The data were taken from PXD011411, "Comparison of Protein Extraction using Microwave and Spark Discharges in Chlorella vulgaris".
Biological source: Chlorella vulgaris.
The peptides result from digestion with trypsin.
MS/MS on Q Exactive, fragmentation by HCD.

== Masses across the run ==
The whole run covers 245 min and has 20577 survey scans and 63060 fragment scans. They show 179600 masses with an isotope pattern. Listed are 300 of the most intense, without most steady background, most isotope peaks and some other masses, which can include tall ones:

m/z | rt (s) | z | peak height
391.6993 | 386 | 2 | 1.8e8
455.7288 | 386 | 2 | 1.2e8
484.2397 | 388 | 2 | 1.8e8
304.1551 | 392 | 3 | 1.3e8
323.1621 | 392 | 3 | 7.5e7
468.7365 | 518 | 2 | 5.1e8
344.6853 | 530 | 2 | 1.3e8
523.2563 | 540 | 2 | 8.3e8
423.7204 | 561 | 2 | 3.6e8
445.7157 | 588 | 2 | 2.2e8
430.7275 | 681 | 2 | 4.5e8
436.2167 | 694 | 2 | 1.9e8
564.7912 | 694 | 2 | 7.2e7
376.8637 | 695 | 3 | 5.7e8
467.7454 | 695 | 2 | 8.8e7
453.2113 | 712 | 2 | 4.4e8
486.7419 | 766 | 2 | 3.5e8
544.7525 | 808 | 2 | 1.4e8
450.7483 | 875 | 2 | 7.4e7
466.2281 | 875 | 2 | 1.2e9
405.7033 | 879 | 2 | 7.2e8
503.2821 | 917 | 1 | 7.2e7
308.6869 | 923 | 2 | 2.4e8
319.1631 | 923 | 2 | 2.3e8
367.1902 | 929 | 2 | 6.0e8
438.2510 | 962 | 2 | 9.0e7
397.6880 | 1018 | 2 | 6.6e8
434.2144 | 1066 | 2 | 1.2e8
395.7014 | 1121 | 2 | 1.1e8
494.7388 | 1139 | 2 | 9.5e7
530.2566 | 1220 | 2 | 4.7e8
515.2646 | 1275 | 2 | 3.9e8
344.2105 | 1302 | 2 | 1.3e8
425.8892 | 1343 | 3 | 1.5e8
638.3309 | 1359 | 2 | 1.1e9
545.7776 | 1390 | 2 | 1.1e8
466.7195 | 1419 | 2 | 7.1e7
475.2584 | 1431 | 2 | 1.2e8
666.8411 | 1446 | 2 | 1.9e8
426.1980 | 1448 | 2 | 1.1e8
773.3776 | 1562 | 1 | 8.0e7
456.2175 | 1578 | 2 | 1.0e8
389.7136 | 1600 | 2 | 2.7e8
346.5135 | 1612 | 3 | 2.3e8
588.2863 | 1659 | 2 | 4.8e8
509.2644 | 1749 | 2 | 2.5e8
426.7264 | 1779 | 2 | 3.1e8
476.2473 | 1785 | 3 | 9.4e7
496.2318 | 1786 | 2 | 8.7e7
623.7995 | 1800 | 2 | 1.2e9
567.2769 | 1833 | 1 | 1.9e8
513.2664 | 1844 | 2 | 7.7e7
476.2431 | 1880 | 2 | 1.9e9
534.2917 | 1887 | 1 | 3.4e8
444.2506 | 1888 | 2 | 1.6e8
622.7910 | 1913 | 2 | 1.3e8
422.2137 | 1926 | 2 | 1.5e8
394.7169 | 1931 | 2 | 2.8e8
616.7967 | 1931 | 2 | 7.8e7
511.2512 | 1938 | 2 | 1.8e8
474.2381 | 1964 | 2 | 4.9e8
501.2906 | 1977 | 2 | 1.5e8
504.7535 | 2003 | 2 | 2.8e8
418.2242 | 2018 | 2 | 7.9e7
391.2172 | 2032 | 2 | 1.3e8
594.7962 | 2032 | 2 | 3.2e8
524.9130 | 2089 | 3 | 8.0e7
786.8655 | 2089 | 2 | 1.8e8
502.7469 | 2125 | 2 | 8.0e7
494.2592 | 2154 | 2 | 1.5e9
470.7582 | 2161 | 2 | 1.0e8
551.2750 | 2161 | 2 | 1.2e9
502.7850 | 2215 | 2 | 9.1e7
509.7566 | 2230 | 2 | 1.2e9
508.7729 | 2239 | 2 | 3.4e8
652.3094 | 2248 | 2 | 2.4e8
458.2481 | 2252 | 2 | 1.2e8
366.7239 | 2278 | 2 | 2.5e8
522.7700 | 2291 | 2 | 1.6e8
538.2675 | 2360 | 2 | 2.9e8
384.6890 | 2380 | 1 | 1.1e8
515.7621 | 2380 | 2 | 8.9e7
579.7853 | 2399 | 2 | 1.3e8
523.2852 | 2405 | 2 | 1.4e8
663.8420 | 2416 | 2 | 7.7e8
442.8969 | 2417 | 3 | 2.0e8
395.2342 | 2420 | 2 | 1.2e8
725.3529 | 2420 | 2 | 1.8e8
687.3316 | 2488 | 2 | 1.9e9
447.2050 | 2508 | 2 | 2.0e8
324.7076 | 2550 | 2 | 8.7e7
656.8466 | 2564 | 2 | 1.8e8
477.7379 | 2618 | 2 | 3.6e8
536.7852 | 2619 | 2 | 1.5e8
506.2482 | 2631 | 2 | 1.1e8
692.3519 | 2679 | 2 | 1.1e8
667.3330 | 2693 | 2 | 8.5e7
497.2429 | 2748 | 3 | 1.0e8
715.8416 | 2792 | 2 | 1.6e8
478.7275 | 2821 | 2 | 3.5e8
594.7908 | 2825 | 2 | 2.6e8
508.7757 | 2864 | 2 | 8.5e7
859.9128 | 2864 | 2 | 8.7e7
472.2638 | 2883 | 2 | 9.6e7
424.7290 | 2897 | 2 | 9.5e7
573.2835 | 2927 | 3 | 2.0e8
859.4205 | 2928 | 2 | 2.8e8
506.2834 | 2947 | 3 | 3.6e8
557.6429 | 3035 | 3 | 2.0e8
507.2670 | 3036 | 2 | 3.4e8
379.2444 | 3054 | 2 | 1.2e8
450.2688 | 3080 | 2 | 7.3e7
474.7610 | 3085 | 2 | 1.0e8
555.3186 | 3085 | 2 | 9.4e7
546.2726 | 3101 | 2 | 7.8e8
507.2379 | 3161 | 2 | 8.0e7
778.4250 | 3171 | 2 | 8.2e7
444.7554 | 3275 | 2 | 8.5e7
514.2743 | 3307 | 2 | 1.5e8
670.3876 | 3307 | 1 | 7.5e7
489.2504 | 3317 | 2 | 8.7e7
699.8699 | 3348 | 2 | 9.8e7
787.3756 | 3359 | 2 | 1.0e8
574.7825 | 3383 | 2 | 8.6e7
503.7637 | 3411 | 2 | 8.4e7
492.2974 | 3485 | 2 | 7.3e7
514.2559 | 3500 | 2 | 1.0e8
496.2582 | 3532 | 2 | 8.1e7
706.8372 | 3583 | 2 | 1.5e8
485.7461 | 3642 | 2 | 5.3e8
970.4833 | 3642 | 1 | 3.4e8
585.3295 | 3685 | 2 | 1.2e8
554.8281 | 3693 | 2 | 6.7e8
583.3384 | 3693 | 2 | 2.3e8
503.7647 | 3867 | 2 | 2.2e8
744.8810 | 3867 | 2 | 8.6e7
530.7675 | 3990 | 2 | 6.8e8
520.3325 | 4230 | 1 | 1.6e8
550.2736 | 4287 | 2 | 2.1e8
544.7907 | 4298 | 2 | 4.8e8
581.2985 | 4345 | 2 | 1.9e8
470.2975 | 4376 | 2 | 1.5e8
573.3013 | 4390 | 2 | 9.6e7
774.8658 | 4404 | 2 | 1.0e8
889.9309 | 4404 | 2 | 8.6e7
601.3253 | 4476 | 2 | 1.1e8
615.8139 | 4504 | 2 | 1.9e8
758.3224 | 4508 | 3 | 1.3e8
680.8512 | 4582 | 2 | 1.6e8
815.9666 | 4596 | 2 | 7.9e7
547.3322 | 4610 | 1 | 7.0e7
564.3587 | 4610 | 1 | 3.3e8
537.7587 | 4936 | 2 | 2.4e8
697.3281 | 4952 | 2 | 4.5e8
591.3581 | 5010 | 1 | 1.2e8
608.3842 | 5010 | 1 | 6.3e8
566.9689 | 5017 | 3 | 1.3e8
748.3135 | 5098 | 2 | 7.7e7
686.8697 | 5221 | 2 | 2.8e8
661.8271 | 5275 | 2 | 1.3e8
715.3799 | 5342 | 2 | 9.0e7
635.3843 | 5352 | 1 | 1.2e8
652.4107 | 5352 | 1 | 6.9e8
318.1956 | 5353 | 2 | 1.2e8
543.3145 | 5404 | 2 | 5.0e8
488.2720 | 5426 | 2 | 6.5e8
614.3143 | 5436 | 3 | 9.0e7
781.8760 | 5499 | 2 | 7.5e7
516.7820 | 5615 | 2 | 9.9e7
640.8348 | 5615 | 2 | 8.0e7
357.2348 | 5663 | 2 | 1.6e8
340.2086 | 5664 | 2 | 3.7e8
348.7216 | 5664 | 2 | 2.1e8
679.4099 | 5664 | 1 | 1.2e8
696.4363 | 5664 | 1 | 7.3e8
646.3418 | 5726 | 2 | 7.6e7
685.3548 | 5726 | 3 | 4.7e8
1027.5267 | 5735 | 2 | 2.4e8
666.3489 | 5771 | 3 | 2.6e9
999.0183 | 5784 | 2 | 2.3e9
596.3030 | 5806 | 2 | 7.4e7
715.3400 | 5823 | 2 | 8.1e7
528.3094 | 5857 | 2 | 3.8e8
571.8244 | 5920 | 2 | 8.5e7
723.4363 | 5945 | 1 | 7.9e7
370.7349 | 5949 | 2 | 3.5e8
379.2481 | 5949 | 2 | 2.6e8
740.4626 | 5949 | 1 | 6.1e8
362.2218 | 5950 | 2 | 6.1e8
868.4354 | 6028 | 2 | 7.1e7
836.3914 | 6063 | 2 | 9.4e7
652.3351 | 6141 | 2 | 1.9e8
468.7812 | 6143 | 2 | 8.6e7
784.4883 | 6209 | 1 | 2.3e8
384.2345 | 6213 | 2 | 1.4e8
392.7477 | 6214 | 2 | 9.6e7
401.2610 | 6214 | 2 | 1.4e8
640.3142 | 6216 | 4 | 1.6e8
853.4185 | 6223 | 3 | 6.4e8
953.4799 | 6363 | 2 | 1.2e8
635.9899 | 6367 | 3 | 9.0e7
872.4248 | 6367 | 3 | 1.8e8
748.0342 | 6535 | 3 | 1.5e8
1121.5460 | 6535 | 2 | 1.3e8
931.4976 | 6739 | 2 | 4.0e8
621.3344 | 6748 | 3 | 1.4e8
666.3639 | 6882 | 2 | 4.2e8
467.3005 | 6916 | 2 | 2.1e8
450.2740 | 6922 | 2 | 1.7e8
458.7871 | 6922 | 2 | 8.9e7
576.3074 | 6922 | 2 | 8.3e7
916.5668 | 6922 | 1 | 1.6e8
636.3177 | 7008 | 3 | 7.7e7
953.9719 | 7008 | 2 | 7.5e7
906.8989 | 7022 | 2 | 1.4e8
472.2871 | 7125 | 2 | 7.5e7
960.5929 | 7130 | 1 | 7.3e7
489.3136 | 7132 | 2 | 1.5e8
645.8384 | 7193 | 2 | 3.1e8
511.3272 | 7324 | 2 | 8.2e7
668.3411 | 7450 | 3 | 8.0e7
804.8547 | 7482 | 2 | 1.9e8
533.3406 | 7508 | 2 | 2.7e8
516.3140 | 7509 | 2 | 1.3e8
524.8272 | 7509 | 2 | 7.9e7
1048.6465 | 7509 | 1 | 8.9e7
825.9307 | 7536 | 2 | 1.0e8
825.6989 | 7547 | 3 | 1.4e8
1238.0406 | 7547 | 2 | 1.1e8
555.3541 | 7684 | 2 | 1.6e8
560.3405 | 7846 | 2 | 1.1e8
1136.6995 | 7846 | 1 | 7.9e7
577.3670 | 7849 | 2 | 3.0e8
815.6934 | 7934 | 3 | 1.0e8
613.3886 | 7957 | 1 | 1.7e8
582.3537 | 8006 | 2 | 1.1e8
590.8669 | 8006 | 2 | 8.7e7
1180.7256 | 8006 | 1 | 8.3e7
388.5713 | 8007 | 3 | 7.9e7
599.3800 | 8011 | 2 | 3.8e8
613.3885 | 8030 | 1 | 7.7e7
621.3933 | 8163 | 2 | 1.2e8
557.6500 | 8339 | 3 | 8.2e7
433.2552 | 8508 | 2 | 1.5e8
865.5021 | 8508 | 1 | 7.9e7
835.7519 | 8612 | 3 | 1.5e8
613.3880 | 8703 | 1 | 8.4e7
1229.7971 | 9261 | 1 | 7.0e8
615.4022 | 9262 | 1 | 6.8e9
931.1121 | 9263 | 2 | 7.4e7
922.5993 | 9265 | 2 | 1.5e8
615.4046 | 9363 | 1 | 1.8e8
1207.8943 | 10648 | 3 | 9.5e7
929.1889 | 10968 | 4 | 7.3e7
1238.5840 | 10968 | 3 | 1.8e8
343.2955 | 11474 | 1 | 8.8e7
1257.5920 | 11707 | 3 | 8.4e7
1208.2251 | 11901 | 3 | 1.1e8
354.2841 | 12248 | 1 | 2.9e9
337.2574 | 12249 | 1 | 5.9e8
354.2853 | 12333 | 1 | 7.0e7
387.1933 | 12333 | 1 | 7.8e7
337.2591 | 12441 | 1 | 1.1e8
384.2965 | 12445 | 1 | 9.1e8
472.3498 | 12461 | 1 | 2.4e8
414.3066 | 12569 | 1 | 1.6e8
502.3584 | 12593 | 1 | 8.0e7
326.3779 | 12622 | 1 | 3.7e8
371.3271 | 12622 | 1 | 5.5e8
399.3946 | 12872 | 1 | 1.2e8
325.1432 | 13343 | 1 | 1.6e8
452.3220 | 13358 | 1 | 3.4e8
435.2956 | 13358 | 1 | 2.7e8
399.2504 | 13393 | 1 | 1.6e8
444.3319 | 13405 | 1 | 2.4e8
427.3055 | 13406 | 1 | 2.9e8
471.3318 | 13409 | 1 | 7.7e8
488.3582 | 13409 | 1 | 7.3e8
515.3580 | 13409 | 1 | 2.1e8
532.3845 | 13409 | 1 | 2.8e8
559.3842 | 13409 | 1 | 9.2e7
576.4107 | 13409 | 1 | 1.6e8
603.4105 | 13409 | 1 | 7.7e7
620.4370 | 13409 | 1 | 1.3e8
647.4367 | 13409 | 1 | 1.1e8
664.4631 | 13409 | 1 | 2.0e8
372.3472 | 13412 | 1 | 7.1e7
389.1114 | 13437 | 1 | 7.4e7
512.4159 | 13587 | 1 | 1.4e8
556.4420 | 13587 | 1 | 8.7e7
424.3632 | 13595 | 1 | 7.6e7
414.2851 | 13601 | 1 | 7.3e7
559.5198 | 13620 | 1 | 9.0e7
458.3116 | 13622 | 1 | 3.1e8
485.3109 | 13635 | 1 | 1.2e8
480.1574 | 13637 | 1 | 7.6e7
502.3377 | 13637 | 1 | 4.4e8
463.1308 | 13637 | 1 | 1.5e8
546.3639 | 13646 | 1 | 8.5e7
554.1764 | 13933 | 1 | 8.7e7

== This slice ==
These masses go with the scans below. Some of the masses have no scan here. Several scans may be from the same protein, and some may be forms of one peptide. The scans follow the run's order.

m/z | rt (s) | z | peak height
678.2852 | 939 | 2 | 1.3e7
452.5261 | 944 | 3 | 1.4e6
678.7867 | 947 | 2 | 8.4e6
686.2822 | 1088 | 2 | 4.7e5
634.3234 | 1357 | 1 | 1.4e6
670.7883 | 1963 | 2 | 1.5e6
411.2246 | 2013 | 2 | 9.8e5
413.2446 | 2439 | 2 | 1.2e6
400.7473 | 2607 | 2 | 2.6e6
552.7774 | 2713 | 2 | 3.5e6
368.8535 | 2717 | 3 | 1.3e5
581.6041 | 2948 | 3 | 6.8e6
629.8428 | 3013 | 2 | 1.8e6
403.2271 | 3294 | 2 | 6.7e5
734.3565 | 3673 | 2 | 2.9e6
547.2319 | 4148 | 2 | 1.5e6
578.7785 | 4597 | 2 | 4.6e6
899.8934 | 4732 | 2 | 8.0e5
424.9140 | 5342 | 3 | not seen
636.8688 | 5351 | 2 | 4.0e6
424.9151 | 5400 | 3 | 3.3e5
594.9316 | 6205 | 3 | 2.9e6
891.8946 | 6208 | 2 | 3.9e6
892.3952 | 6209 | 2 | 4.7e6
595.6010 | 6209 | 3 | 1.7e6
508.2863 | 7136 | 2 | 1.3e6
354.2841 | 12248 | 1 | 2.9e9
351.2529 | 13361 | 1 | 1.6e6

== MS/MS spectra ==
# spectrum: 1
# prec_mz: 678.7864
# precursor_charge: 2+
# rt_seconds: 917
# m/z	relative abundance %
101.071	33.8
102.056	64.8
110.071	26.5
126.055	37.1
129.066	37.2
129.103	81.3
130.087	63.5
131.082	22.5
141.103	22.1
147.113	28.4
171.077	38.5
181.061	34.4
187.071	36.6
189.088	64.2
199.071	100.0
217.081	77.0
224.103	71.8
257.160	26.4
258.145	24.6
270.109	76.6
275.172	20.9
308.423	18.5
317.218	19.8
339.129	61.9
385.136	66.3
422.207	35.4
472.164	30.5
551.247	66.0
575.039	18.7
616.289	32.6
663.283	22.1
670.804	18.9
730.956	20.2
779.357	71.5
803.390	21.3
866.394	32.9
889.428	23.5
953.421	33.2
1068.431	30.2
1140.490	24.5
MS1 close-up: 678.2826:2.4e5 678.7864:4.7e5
Fragment annotation:
- 147.113: y1
- 275.172: y2
- 422.207: y3
- 551.247: y4
- 779.357: y6
- 866.394: y7
- 953.421: y8
- 217.081: b2
- 129.103: y1-18
- 130.087: y1-17
- 257.160: y2-18
- 258.145: y2-17
- 616.289: y5-64
- 889.428: y8-64
- 199.071: b2-18
- 270.109: b3-18
- 385.136: b4-18
- 472.164: b5-18
- 102.056: a1
- 189.088: a2
- 187.071: int AD
- 101.071: Q immonium
Candidates, best first:
- ESADSSVEEM[+15.9949]QK via the M+1 peak | near certain

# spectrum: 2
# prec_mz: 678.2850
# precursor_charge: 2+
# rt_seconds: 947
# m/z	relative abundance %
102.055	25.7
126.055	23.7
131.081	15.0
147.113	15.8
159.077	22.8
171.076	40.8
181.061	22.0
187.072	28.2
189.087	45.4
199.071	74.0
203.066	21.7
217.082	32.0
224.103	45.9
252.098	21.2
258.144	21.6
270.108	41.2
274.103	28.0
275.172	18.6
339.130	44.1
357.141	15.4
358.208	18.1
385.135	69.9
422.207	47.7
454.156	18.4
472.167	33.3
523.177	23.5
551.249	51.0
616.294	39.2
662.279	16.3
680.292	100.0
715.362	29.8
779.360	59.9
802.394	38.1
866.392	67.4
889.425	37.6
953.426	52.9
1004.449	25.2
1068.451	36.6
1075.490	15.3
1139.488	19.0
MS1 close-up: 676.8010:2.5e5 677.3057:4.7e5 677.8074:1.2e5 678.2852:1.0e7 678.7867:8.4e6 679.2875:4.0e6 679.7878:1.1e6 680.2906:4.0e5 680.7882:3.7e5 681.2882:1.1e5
Fragment annotation:
- 147.113: y1
- 275.172: y2
- 422.207: y3
- 551.249: y4
- 680.292: y5
- 779.360: y6
- 866.392: y7
- 953.426: y8
- 1068.451: y9
- 1139.488: y10
- 217.082: b2
- 258.144: y2-17
- 358.208: y3-64
- 616.294: y5-64
- 662.279: y5-18
- 715.362: y6-64
- 802.394: y7-64
- 889.425: y8-64
- 1004.449: y9-64
- 1075.490: y10-64
- 199.071: b2-18
- 270.108: b3-18
- 385.135: b4-18
- 472.167: b5-18
- 102.055: a1
- 189.087: a2
- 131.081: int SA-28
- 159.077: int SA
- 187.072: int AD
- 203.066: int DS
- 274.103: int SAD
Candidates, best first:
- ESADSSVEEM[+15.9949]QK | near certain

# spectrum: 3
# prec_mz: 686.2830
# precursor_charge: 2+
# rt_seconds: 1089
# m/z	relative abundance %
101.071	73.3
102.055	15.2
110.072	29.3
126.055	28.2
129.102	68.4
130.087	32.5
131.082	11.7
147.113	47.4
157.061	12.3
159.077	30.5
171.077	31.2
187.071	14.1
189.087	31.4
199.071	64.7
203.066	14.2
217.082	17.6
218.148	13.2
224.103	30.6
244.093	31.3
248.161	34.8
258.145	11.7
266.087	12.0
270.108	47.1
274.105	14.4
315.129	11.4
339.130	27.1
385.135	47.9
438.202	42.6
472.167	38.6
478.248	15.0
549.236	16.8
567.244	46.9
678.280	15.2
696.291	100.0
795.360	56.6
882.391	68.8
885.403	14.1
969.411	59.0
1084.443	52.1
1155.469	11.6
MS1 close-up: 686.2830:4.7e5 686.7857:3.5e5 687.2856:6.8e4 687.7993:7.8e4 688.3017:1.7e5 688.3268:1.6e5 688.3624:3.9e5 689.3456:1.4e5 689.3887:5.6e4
Relative to scan 2, the neutral mass is about 16.00 Da heavier. Recurring here: that scan's b2 and y1. Shifted by that mass: that scan's y3 to 438.202, y4 to 567.244, y5 to 696.291, y6 to 795.360, y7 to 882.391.
Fragment annotation:
- 147.113: y1
- 438.202: y3
- 567.244: y4
- 696.291: y5
- 795.360: y6
- 882.391: y7
- 969.411: y8
- 1084.443: y9
- 1155.469: y10
- 217.082: b2
- 129.102: y1-18
- 130.087: y1-17
- 258.145: y2-17
- 549.236: y4-18
- 678.280: y5-18
- 199.071: b2-18
- 270.108: b3-18
- 385.135: b4-18
- 472.167: b5-18
- 102.055: a1
- 189.087: a2
- 131.082: int SA-28
- 159.077: int SA
- 187.071: int AD
- 203.066: int DS
- 274.105: int SAD
- 101.071: Q immonium
Candidates, best first:
- ESADSSVEEM[+31.9898]QK | very likely

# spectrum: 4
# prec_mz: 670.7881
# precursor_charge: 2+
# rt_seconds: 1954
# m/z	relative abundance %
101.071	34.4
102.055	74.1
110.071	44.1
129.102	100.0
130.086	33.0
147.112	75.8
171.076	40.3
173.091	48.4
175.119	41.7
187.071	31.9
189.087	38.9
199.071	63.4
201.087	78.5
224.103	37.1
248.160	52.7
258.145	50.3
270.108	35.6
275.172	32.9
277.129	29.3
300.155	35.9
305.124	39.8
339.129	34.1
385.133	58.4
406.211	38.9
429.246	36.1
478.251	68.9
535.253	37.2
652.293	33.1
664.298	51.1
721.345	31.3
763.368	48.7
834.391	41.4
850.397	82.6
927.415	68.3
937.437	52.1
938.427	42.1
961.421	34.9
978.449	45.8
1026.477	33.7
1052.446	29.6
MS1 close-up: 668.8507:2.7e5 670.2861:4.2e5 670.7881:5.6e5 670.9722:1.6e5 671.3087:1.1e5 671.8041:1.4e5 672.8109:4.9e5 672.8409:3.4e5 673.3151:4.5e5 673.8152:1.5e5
Fragment annotation:
- 147.112: y1
- 275.172: y2
- 406.211: y3
- 535.253: y4
- 664.298: y5
- 763.368: y6
- 850.397: y7
- 937.437: y8
- 1052.446: y9
- 129.102: y1-18
- 130.086: y1-17
- 258.145: y2-17
- 199.071: b2-18
- 270.108: b3-18
- 385.133: b4-18
- 102.055: a1
- 189.087: a2
- 187.071: int AD
- 101.071: Q immonium
Candidates, best first:
- ESADSSVEEMQK via the M+1 peak | near certain

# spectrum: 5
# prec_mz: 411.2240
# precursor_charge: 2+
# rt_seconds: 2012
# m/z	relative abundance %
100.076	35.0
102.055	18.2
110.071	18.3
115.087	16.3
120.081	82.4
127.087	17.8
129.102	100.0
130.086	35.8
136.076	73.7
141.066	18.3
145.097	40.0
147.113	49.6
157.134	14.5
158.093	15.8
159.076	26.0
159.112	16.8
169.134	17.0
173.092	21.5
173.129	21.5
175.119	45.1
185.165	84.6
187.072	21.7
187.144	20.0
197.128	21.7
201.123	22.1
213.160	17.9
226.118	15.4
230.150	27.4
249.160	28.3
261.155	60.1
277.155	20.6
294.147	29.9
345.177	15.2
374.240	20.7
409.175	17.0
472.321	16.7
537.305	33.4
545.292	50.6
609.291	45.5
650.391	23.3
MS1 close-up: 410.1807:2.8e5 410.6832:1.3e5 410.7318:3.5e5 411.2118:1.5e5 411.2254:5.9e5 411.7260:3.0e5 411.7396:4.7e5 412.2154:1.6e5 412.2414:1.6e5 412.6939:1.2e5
Fragment annotation:
- 147.113: y1
- 294.147: y2
- 409.175: y3
- 609.291: y5
- 213.160: b2
- 129.102: y1-18
- 130.086: y1-17
- 230.150: y2-64
- 345.177: y3-64
- 545.292: y5-64
- 185.165: a2
Candidates, best first:
- VLSIDM[+15.9949]K | near certain

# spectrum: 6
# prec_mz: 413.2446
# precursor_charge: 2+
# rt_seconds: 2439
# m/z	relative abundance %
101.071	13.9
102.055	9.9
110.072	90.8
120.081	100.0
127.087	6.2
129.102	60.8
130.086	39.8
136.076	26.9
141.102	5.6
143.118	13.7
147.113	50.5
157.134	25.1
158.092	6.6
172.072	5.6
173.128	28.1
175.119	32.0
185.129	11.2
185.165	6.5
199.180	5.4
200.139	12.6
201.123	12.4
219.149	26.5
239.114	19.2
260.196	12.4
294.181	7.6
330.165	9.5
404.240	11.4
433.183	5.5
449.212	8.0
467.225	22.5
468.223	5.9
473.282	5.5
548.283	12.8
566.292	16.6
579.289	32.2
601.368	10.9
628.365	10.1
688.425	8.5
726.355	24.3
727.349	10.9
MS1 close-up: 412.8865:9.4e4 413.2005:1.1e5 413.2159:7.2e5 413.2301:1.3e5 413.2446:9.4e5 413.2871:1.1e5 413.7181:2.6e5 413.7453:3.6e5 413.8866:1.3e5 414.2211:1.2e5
Fragment annotation:
- 147.113: y1
- 260.196: y2
- 688.425: y6
- 239.114: b2
- 467.225: b4
- 566.292: b5
- 129.102: y1-18
- 130.086: y1-17
- 449.212: b4-18
- 548.283: b5-18
- 404.240: parent-18^2
- 330.165: int TVE
- 102.055: E immonium
- 110.072: H immonium
Candidates, best first:
- HTVEVLK | near certain

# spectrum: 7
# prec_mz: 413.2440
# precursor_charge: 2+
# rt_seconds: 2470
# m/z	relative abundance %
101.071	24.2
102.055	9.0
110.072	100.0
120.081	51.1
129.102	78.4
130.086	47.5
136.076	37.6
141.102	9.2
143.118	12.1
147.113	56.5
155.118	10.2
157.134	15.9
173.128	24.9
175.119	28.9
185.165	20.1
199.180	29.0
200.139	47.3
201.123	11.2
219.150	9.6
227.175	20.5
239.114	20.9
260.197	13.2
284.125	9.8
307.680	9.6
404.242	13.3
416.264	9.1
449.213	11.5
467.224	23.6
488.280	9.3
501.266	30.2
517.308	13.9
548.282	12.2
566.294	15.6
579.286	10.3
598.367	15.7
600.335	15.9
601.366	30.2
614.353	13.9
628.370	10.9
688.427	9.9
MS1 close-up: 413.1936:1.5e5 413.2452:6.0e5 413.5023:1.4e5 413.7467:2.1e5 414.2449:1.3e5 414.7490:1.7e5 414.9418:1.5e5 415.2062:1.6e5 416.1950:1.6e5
The same precursor as scan 6. Shared peaks include that scan's b2, b4, b5, y1, y2 and y6.
Fragment annotation:
- 147.113: y1
- 260.197: y2
- 688.427: y6
- 239.114: b2
- 467.224: b4
- 566.294: b5
- 129.102: y1-18
- 130.086: y1-17
- 449.213: b4-18
- 548.282: b5-18
- 404.242: parent-18^2
- 102.055: E immonium
- 110.072: H immonium
Candidates, best first:
- HTVEVLK | near certain

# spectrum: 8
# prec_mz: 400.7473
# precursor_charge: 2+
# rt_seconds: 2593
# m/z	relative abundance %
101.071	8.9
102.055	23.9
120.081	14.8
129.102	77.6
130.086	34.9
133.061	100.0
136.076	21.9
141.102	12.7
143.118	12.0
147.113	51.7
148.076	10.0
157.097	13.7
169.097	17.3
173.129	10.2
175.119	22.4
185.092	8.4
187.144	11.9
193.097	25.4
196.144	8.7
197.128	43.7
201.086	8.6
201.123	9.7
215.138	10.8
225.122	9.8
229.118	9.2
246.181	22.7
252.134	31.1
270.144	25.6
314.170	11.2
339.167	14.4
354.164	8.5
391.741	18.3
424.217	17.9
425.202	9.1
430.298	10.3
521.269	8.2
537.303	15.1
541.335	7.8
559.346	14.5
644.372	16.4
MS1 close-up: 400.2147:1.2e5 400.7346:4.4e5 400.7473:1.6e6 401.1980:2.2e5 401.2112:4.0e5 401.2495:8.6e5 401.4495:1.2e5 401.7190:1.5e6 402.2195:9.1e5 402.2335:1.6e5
Fragment annotation:
- 147.113: y1
- 246.181: y2
- 430.298: y4
- 559.346: y5
- 129.102: y1-18
- 130.086: y1-17
- 541.335: y5-18
- 225.122: b2-17
- 354.164: b3-17
- 424.217: b4-18
- 425.202: b4-17
- 537.303: b5-18
- 101.071: a1
- 391.741: parent-18^2
- 314.170: int LEA
- 102.055: E immonium
Candidates, best first:
- QLEALVK | very likely

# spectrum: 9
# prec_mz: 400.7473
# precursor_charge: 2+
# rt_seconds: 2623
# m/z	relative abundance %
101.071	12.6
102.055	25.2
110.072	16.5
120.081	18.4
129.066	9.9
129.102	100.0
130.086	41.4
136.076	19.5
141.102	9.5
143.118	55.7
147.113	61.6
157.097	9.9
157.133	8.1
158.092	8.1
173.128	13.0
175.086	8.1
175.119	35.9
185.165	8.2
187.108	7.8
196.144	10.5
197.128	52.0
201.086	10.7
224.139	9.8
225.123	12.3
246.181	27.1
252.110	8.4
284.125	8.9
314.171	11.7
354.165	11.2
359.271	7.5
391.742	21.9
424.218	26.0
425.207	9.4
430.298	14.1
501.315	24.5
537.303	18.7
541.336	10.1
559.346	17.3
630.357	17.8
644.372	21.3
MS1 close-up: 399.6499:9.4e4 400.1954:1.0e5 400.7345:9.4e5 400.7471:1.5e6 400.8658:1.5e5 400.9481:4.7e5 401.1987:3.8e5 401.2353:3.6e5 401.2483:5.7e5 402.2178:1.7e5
The same precursor as scan 8. The peaks in common include scan 8's y1, y2, y4 and y5.
Fragment annotation:
- 147.113: y1
- 246.181: y2
- 359.271: y3
- 430.298: y4
- 559.346: y5
- 129.102: y1-18
- 130.086: y1-17
- 541.336: y5-18
- 224.139: b2-18
- 225.123: b2-17
- 354.165: b3-17
- 424.218: b4-18
- 425.207: b4-17
- 537.303: b5-18
- 101.071: a1
- 391.742: parent-18^2
- 314.171: int LEA
- 102.055: E immonium
Candidates, best first:
- QLEALVK | very likely

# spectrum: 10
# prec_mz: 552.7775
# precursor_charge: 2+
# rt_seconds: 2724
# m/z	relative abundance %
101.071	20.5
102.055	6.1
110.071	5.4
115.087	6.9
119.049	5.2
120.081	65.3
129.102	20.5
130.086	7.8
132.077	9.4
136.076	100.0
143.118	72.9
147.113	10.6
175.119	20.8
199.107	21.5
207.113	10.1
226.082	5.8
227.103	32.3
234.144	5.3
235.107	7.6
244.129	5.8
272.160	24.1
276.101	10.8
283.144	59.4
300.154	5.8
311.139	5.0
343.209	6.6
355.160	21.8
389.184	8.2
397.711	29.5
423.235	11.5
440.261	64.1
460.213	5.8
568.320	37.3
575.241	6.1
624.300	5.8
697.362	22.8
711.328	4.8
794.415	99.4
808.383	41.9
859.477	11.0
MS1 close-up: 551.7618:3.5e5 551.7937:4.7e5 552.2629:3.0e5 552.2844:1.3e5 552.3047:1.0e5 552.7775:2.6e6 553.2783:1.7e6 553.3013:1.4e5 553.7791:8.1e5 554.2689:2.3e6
Fragment annotation:
- 175.119: y1
- 343.209: y3
- 440.261: y4
- 568.320: y5
- 697.362: y6
- 794.415: y7
- 397.711: y7^2
- 311.139: b2
- 423.235: y4-17
- 283.144: a2
- 199.107: int PE-28
- 227.103: int PE
- 355.160: int PEQ
- 101.071: Q immonium
- 102.055: E immonium
- 120.081: F immonium
- 136.076: Y immonium
Candidates, best first:
- YFPEQPPAR | near certain

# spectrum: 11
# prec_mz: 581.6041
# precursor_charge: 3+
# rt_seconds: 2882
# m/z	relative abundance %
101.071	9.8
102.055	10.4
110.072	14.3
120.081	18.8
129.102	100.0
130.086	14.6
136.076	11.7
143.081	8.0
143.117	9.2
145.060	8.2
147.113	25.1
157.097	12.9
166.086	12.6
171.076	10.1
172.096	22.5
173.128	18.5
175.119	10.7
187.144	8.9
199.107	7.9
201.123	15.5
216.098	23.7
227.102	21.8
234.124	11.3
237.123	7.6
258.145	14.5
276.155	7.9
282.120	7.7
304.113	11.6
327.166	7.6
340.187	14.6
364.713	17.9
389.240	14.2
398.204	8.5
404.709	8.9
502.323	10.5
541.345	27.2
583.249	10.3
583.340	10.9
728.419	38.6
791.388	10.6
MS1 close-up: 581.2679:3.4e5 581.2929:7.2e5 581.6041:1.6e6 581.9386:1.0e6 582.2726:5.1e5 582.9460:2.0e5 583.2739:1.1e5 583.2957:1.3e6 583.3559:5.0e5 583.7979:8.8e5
Fragment annotation:
- 147.113: y1
- 276.155: y2
- 389.240: y3
- 502.323: y4
- 728.419: y6
- 364.713: y6^2
- 157.097: b2
- 130.086: y1-17
- 258.145: y2-18
- 129.102: a2
- 145.060: int GS
- 199.107: int PE-28
- 227.102: int PE
- 282.120: int GSH
- 340.187: int PEI
- 102.055: E immonium
- 110.072: H immonium
Candidates, best first:
- GVGSHM[+15.9949]SDNNPEILEK | likely
- GVGSH[+15.9949]MSDNNPEILEK | long shot

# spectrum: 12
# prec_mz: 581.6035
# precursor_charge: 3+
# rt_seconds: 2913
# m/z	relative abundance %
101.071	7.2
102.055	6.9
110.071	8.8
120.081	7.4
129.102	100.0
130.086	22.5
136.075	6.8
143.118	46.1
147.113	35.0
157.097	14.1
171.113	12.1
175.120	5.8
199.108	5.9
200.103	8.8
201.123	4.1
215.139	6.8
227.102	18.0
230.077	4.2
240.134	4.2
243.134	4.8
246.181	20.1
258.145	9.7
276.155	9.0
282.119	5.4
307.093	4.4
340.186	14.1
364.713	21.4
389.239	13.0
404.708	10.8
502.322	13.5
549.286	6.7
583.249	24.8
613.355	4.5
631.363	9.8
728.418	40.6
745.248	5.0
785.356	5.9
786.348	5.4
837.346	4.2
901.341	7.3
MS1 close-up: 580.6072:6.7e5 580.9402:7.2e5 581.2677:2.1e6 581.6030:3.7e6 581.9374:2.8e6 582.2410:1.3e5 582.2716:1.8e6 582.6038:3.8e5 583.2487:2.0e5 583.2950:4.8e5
Fragment annotation:
- 147.113: y1
- 276.155: y2
- 389.239: y3
- 502.322: y4
- 631.363: y5
- 728.418: y6
- 364.713: y6^2
- 157.097: b2
- 901.341: b9
- 130.086: y1-17
- 258.145: y2-18
- 613.355: y5-18
- 837.346: b9-64
- 129.102: a2
- 199.108: int PE-28
- 215.139: int EI-28
- 227.102: int PE
- 230.077: int DN
- 243.134: int EI
- 282.119: int GSH
- 340.186: int PEI
- 102.055: E immonium
- 110.071: H immonium
Candidates, best first:
- GVGSHM[+15.9949]SDNNPEILEK | very likely
- GVGSH[+15.9949]MSDNNPEILEK | long shot

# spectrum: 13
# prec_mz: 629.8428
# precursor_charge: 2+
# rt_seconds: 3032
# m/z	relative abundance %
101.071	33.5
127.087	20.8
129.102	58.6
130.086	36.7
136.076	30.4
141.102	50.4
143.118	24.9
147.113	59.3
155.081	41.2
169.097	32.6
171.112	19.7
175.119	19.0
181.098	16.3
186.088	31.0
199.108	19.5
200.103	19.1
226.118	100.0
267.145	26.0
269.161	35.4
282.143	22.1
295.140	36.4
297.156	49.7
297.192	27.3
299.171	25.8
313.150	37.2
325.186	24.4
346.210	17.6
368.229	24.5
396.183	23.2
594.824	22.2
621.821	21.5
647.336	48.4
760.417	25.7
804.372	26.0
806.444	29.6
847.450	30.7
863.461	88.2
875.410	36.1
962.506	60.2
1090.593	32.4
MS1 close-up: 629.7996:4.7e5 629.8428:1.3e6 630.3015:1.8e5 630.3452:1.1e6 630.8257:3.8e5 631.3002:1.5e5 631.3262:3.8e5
Fragment annotation:
- 147.113: y1
- 806.444: y7
- 863.461: y8
- 1090.593: y11
- 169.097: b2
- 226.118: b3
- 297.156: b4
- 129.102: y1-18
- 130.086: y1-17
- 141.102: a2
- 269.161: a4
- 325.186: int PGAV
- 101.071: Q immonium
- 136.076: Y immonium
Candidates, best first:
- APGAVGPYSQAIK | near certain

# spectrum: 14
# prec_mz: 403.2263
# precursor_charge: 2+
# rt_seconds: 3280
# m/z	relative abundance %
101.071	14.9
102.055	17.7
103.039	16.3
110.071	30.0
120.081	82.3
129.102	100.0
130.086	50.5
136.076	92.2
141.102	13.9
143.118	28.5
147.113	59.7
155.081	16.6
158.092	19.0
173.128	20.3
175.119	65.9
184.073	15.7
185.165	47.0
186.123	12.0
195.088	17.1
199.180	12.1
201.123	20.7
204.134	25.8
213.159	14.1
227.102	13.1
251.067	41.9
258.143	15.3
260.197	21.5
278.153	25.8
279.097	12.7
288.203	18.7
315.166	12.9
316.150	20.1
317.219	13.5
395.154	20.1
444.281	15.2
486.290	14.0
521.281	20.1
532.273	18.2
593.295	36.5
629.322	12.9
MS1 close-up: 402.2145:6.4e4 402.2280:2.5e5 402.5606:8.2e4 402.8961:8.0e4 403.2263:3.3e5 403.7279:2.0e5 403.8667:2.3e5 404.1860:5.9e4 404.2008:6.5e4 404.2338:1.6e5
Against scan 5, this peptide measures about 16.00 Da lighter. Recurring here: scan 5's b2 and y1. Shifted by that mass: that scan's y2 to 278.153, y5 to 593.295.
Fragment annotation:
- 147.113: y1
- 278.153: y2
- 593.295: y5
- 213.159: b2
- 129.102: y1-18
- 130.086: y1-17
- 185.165: a2
- 316.150: int SID
Candidates, best first:
- VLSIDMK | likely
- ATFPELK | long shot

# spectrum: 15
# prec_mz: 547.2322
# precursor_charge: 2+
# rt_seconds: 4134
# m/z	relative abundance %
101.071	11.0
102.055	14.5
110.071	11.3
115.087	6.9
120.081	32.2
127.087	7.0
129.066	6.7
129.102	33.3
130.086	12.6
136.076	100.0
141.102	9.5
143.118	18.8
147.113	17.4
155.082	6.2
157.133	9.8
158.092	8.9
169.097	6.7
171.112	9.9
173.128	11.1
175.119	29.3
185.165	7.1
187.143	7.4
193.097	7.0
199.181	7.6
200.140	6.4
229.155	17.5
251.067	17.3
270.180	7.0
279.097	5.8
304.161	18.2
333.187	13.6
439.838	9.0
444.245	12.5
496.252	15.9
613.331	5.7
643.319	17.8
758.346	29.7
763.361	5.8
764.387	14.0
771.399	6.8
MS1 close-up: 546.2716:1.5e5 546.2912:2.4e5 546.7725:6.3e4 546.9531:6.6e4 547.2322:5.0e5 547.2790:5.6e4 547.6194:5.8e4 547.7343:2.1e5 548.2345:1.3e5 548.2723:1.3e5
Fragment annotation:
- 175.119: y1
- 333.187: y3
- 496.252: y4
- 643.319: y5
- 758.346: y6
- 158.092: y1-17
- 279.097: int YD
- 120.081: F immonium
- 136.076: Y immonium
Candidates, best first:
- DGYDFYGTR | very likely

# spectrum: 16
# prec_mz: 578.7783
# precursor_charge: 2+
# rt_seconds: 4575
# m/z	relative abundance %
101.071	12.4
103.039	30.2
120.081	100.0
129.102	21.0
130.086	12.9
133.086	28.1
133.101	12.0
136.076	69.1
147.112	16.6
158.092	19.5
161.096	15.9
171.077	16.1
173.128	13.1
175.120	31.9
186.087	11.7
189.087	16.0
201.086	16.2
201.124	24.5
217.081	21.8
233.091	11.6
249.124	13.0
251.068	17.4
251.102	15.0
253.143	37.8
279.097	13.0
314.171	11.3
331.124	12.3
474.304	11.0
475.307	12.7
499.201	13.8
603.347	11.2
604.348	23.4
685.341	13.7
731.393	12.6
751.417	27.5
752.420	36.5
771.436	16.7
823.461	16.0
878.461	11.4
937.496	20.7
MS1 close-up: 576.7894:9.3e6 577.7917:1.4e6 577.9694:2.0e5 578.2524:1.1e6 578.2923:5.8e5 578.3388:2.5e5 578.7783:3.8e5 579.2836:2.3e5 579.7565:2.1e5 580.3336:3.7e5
Fragment annotation:
- 147.112: y1
- 731.393: y7
- 878.461: y8
- 279.097: b2
- 129.102: y1-18
- 130.086: y1-17
- 251.102: a2
- 120.081: F immonium
- 136.076: Y immonium
Candidates, best first:
- YDFGVEEAVK | very likely

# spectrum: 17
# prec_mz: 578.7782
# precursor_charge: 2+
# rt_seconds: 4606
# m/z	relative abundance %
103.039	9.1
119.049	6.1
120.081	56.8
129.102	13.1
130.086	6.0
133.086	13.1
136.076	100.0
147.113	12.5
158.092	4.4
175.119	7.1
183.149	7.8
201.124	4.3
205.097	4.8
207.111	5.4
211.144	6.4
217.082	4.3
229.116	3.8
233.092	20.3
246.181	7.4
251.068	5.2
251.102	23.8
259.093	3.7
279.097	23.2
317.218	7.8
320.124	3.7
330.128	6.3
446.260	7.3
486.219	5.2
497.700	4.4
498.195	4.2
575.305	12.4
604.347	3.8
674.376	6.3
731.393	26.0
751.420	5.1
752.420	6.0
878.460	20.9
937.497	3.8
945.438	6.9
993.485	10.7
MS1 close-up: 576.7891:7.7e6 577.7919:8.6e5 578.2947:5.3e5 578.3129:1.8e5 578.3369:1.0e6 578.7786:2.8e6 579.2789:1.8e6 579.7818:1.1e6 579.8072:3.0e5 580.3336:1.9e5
The same precursor as scan 16. The peaks in common include scan 16's b2, y1, y7 and y8.
Fragment annotation:
- 147.113: y1
- 246.181: y2
- 317.218: y3
- 446.260: y4
- 575.305: y5
- 674.376: y6
- 731.393: y7
- 878.460: y8
- 993.485: y9
- 279.097: b2
- 129.102: y1-18
- 130.086: y1-17
- 251.102: a2
- 201.124: int VE-28
- 205.097: int FG
- 229.116: int VE
- 259.093: int EE
- 320.124: int DFG
- 330.128: int EEA
- 120.081: F immonium
- 136.076: Y immonium
Candidates, best first:
- YDFGVEEAVK | near certain

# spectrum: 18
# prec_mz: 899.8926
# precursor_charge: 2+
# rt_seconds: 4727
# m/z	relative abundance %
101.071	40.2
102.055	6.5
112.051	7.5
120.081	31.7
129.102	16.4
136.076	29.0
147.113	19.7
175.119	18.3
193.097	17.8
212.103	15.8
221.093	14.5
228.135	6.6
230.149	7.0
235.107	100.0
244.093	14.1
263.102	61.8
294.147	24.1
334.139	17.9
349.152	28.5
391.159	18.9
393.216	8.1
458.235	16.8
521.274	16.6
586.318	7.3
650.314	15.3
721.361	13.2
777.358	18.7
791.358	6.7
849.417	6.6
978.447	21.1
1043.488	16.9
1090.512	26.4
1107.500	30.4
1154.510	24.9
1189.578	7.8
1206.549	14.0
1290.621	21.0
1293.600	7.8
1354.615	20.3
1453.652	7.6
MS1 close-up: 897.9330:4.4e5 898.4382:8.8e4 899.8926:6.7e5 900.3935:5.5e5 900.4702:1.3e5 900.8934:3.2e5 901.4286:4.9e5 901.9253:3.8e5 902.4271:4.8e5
Fragment annotation:
- 147.113: y1
- 294.147: y2
- 393.216: y3
- 521.274: y4
- 650.314: y5
- 721.361: y6
- 849.417: y7
- 978.447: y8
- 1107.500: y9
- 1206.549: y10
- 1293.600: y11
- 263.102: b2
- 334.139: b3
- 391.159: b4
- 129.102: y1-18
- 230.149: y2-64
- 586.318: y5-64
- 235.107: a2
- 228.135: int QV
- 244.093: int AGD
- 101.071: Q immonium
- 102.055: E immonium
- 120.081: F immonium
Candidates, best first:
- DFAGDSVEEQAEQVM[+15.9949]K | near certain

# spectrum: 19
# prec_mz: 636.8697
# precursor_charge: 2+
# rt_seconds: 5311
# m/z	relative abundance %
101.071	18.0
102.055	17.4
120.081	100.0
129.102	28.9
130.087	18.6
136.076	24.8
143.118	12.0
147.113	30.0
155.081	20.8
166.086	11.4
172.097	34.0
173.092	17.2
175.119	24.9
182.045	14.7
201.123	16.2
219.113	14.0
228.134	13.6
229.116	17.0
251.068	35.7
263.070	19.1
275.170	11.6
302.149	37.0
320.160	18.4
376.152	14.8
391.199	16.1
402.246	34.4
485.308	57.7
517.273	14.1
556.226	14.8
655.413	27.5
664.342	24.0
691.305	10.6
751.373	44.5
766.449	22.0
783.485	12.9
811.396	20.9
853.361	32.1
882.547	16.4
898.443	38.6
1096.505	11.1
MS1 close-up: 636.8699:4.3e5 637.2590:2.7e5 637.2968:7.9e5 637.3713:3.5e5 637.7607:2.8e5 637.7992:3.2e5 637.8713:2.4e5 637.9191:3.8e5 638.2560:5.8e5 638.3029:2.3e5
Fragment annotation:
- 147.113: y1
- 275.170: y3
- 485.308: y5
- 655.413: y7
- 882.547: y9
- 173.092: b2
- 320.160: b3
- 391.199: b4
- 129.102: y1-18
- 130.087: y1-17
- 201.123: y2-17
- 766.449: y8-17
- 155.081: b2-18
- 302.149: b3-18
- 219.113: int FA
- 228.134: int VQ
- 101.071: Q immonium
- 120.081: F immonium
Candidates, best first:
- ATFAVQGLPLGAK | near certain

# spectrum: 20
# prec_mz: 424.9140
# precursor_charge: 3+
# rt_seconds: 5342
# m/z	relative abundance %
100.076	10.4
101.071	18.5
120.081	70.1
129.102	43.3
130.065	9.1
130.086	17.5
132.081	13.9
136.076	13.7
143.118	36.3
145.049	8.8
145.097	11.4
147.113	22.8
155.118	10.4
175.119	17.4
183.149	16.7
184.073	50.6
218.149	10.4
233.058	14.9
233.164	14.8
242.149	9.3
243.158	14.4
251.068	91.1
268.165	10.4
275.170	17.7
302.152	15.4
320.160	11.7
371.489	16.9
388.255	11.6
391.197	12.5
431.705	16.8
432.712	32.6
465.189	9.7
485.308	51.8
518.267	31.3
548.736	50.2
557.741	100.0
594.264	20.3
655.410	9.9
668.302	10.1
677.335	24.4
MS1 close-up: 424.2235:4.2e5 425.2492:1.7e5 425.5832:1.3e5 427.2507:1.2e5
Same neutral mass as scan 19, in a different charge state. The peaks in common include scan 19's b3, b4, y1, y3, y5 and y7.
Fragment annotation:
- 147.113: y1
- 218.149: y2
- 275.170: y3
- 388.255: y4
- 485.308: y5
- 243.158: y5^2
- 655.410: y7
- 320.160: b3
- 391.197: b4
- 129.102: y1-18
- 130.086: y1-17
- 302.152: b3-18
- 145.097: a2
- 242.149: int LGA
- 268.165: int GLP
- 101.071: Q immonium
- 120.081: F immonium
Candidates, best first:
- ATFAVQGLPLGAK | near certain

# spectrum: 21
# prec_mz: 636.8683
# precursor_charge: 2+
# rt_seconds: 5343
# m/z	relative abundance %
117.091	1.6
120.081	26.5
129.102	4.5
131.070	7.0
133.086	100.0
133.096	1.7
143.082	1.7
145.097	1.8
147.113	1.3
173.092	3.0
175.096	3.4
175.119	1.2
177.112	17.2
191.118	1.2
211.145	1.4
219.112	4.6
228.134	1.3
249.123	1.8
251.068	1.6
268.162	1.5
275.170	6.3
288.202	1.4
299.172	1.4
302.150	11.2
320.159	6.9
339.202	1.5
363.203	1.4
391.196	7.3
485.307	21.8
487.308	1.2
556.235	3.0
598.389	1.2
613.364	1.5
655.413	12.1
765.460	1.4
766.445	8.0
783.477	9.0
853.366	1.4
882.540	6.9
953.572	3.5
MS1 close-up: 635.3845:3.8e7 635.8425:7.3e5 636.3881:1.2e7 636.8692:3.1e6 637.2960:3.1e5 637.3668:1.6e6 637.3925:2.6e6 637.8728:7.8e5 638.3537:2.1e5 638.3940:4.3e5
The same neutral mass as scan 20, at another charge and at about the same time. Shared peaks include scan 20's b3, b4, y1, y3, y5 and y7.
Fragment annotation:
- 147.113: y1
- 275.170: y3
- 485.307: y5
- 598.389: y6
- 655.413: y7
- 783.477: y8
- 882.540: y9
- 953.572: y10
- 173.092: b2
- 320.159: b3
- 391.196: b4
- 129.102: y1-18
- 766.445: y8-17
- 302.150: b3-18
- 145.097: a2
- 363.203: a4
- 191.118: int FA-28
- 211.145: int LP
- 219.112: int FA
- 228.134: int VQ
- 249.123: int TF
- 299.172: int AVQ
- 339.202: int PLGA
- 120.081: F immonium
Candidates, best first:
- ATFAVQGLPLGAK | near certain

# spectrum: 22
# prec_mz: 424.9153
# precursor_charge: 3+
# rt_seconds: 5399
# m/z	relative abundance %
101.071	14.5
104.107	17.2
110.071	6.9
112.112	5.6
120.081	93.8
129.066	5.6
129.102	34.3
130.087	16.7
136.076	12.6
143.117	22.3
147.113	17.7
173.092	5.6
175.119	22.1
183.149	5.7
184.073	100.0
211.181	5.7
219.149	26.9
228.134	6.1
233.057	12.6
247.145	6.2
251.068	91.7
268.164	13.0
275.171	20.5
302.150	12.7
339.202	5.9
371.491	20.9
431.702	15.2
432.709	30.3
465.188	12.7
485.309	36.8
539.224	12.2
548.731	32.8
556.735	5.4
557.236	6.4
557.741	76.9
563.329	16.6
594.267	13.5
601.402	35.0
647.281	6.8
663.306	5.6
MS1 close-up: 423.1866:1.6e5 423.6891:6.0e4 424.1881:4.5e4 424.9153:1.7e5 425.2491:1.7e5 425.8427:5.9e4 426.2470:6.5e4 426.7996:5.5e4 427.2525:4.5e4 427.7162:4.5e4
Same neutral mass as scan 19, at another charge. The peaks in common include that scan's b2, y1, y3 and y5.
Fragment annotation:
- 147.113: y1
- 275.171: y3
- 485.309: y5
- 173.092: b2
- 129.102: y1-18
- 130.087: y1-17
- 302.150: b3-18
- 268.164: int GLP
- 339.202: int PLGA
- 101.071: Q immonium
- 120.081: F immonium
Candidates, best first:
- ATFAVQGLPLGAK | very likely

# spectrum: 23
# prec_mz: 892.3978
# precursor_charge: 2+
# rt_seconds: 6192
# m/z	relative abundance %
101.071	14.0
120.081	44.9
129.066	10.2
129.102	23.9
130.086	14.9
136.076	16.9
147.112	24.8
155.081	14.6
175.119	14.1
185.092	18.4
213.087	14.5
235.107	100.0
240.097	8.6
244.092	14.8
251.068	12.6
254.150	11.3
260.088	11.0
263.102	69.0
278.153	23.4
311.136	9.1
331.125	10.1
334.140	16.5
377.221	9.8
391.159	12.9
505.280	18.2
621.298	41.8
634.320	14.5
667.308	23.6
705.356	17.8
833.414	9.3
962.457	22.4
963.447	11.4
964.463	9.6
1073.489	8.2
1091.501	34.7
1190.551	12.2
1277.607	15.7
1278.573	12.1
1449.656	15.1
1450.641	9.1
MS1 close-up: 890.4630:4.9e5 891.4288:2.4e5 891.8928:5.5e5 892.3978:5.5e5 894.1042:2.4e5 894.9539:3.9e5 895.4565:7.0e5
Fragment annotation:
- 147.112: y1
- 278.153: y2
- 377.221: y3
- 505.280: y4
- 634.320: y5
- 705.356: y6
- 833.414: y7
- 962.457: y8
- 1091.501: y9
- 1277.607: y11
- 1449.656: y13
- 263.102: b2
- 334.140: b3
- 391.159: b4
- 129.102: y1-18
- 130.086: y1-17
- 1073.489: y9-18
- 235.107: a2
- 129.066: int AG
- 244.092: int AGD
- 260.088: int GDS
- 331.125: int AGDS
- 101.071: Q immonium
- 120.081: F immonium
Candidates, best first:
- DFAGDSVEEQAEQVMK via the M+1 peak | near certain

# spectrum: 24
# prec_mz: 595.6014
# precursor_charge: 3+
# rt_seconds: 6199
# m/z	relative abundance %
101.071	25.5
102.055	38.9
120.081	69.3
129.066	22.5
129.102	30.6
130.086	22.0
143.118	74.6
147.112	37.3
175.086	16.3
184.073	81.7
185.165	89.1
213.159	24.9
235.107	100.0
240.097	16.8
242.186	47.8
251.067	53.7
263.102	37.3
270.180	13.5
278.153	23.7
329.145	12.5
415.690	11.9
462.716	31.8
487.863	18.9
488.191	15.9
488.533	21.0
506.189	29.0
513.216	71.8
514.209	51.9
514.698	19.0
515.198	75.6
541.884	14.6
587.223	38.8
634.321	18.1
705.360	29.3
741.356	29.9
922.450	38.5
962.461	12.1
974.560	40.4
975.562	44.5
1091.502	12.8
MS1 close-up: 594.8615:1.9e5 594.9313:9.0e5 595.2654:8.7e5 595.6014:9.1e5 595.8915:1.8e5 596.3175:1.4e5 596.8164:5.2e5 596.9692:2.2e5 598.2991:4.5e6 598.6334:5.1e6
Fragment annotation:
- 147.112: y1
- 278.153: y2
- 634.321: y5
- 705.360: y6
- 962.461: y8
- 1091.502: y9
- 263.102: b2
- 506.189: b5
- 129.102: y1-18
- 130.086: y1-17
- 235.107: a2
- 329.145: int EQA
- 101.071: Q immonium
- 102.055: E immonium
- 120.081: F immonium
Candidates, best first:
- DFAGDSVEEQAEQVMK via the M+2 peak | near certain

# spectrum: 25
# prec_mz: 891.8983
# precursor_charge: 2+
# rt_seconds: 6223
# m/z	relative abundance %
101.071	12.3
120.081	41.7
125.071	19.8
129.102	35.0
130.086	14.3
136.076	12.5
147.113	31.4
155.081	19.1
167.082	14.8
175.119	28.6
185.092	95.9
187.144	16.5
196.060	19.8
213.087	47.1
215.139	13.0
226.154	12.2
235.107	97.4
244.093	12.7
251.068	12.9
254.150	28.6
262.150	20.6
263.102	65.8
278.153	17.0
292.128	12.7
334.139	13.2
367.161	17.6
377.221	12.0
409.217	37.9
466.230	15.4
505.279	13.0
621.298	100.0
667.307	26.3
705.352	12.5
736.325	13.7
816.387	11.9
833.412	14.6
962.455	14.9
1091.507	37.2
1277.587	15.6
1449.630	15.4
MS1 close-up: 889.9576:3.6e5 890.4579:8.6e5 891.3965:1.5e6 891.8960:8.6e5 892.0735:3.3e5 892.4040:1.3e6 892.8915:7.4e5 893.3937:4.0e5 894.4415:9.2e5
Against scan 18, the neutral mass is about 15.99 Da lighter. Shared peaks include scan 18's b2, b3 and y1. Moved by the same mass: scan 18's y2 to 278.153, y3 to 377.221, y4 to 505.279, y7 to 833.412, y8 to 962.455.
Fragment annotation:
- 147.113: y1
- 278.153: y2
- 377.221: y3
- 505.279: y4
- 705.352: y6
- 833.412: y7
- 962.455: y8
- 1091.507: y9
- 1277.587: y11
- 1449.630: y13
- 263.102: b2
- 334.139: b3
- 129.102: y1-18
- 130.086: y1-17
- 816.387: y7-17
- 235.107: a2
- 244.093: int AGD
- 101.071: Q immonium
- 120.081: F immonium
Candidates, best first:
- DFAGDSVEEQAEQVMK | near certain

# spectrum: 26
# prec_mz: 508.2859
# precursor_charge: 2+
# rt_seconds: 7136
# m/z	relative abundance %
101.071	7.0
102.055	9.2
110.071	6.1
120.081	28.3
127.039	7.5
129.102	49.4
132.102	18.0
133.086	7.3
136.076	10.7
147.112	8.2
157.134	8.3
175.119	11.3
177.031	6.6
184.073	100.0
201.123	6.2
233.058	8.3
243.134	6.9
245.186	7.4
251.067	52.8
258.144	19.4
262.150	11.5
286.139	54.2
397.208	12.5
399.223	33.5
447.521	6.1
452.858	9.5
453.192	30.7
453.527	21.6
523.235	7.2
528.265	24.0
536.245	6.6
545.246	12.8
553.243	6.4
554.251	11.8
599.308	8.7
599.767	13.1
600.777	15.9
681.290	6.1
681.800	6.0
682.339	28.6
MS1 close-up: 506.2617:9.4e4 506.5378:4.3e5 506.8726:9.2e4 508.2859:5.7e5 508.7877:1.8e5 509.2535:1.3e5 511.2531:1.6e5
Fragment annotation:
- 132.102: y1
- 245.186: y2
- 286.139: b2
- 399.223: b3
- 528.265: b4
- 599.308: b5
- 682.339: b6-18
- 129.102: a1
- 258.144: a2
- 102.055: E immonium
Candidates, best first:
- [+57.0215]-VEIEATALL | likely

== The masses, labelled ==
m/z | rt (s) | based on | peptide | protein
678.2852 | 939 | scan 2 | ESADSSVEEM[+15.9949]QK | Uncharacterized protein (A0A9D4YZ09)
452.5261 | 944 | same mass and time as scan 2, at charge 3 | ESADSSVEEM[+15.9949]QK | Uncharacterized protein (A0A9D4YZ09)
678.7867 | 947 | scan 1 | ESADSSVEEM[+15.9949]QK via the M+1 peak | Uncharacterized protein (A0A9D4YZ09)
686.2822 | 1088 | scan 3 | ESADSSVEEM[+31.9898]QK | Uncharacterized protein (A0A9D4YZ09)
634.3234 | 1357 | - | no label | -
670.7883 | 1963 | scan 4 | ESADSSVEEMQK via the M+1 peak | Uncharacterized protein (A0A9D4YZ09)
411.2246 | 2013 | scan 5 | VLSIDM[+15.9949]K | RRM domain-containing protein (A0A9D4TQJ1)
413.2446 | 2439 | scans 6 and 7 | HTVEVLK | Uncharacterized protein (A0A9D4YZ09)
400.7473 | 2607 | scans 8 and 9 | QLEALVK | Ribosomal protein/NADH dehydrogenase domain-containing protein (A0A9D4YSB5)
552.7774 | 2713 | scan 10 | YFPEQPPAR | Uncharacterized protein (A0A9D4TLP6)
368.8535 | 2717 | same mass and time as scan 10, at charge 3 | YFPEQPPAR | Uncharacterized protein (A0A9D4TLP6)
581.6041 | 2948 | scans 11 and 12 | GVGSHM[+15.9949]SDNNPEILEK (site uncertain) | Uncharacterized protein (A0A9D4YZ09)
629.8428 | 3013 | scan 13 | APGAVGPYSQAIK | Uncharacterized protein (A0A9D4TLP6)
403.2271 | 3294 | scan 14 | VLSIDMK (uncertain) | RRM domain-containing protein (A0A9D4TQJ1), if the peptide is right
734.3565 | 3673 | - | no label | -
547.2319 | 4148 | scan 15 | DGYDFYGTR | RRM domain-containing protein (A0A9D4TQJ1)
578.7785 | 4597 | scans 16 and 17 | YDFGVEEAVK | Ribosomal protein/NADH dehydrogenase domain-containing protein (A0A9D4YSB5)
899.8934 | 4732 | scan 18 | DFAGDSVEEQAEQVM[+15.9949]K | Uncharacterized protein (A0A9D4TLP6)
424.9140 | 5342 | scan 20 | ATFAVQGLPLGAK | Uncharacterized protein (A0A9D4TLP6)
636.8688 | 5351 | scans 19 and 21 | ATFAVQGLPLGAK | Uncharacterized protein (A0A9D4TLP6)
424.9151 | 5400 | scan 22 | ATFAVQGLPLGAK | Uncharacterized protein (A0A9D4TLP6)
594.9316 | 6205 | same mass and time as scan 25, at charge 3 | DFAGDSVEEQAEQVMK | Uncharacterized protein (A0A9D4TLP6)
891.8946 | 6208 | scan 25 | DFAGDSVEEQAEQVMK | Uncharacterized protein (A0A9D4TLP6)
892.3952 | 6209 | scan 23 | DFAGDSVEEQAEQVMK via the M+1 peak | Uncharacterized protein (A0A9D4TLP6)
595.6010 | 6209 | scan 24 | DFAGDSVEEQAEQVMK via the M+2 peak | Uncharacterized protein (A0A9D4TLP6)
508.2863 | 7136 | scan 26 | [+57.0215]-VEIEATALL (uncertain) | Uncharacterized protein (A0A9D4TLP6), if the peptide is right
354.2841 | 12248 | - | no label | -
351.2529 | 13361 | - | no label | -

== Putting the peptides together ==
- Scans 1, 2, 3, 4, 6, 7, 11 and 12: 3 peptides of Uncharacterized protein (D9Q98_003508, A0A9D4YZ09). These scans cover residues 30-45 and 82-100 of its 115 residues.
- Scans 5 and 15: 2 peptides of RRM domain-containing protein (D9Q98_003778, A0A9D4TQJ1). These scans cover residues 80-86 and 113-121 of its 396 residues. Scan 14 may belong here too.
- Scans 8, 9, 16 and 17: 2 peptides of Ribosomal protein/NADH dehydrogenase domain-containing protein (D9Q98_009667, A0A9D4YSB5). These scans cover residues 64-73 and 85-91 of its 106 residues.
- Scans 10, 13, 18, 19, 20, 21, 22, 23, 24 and 25: 4 peptides of Uncharacterized protein (D9Q98_007515, A0A9D4TLP6). These scans cover residues 54-66, 85-100 and 139-160 of its 169 residues. Scan 26 may belong here too.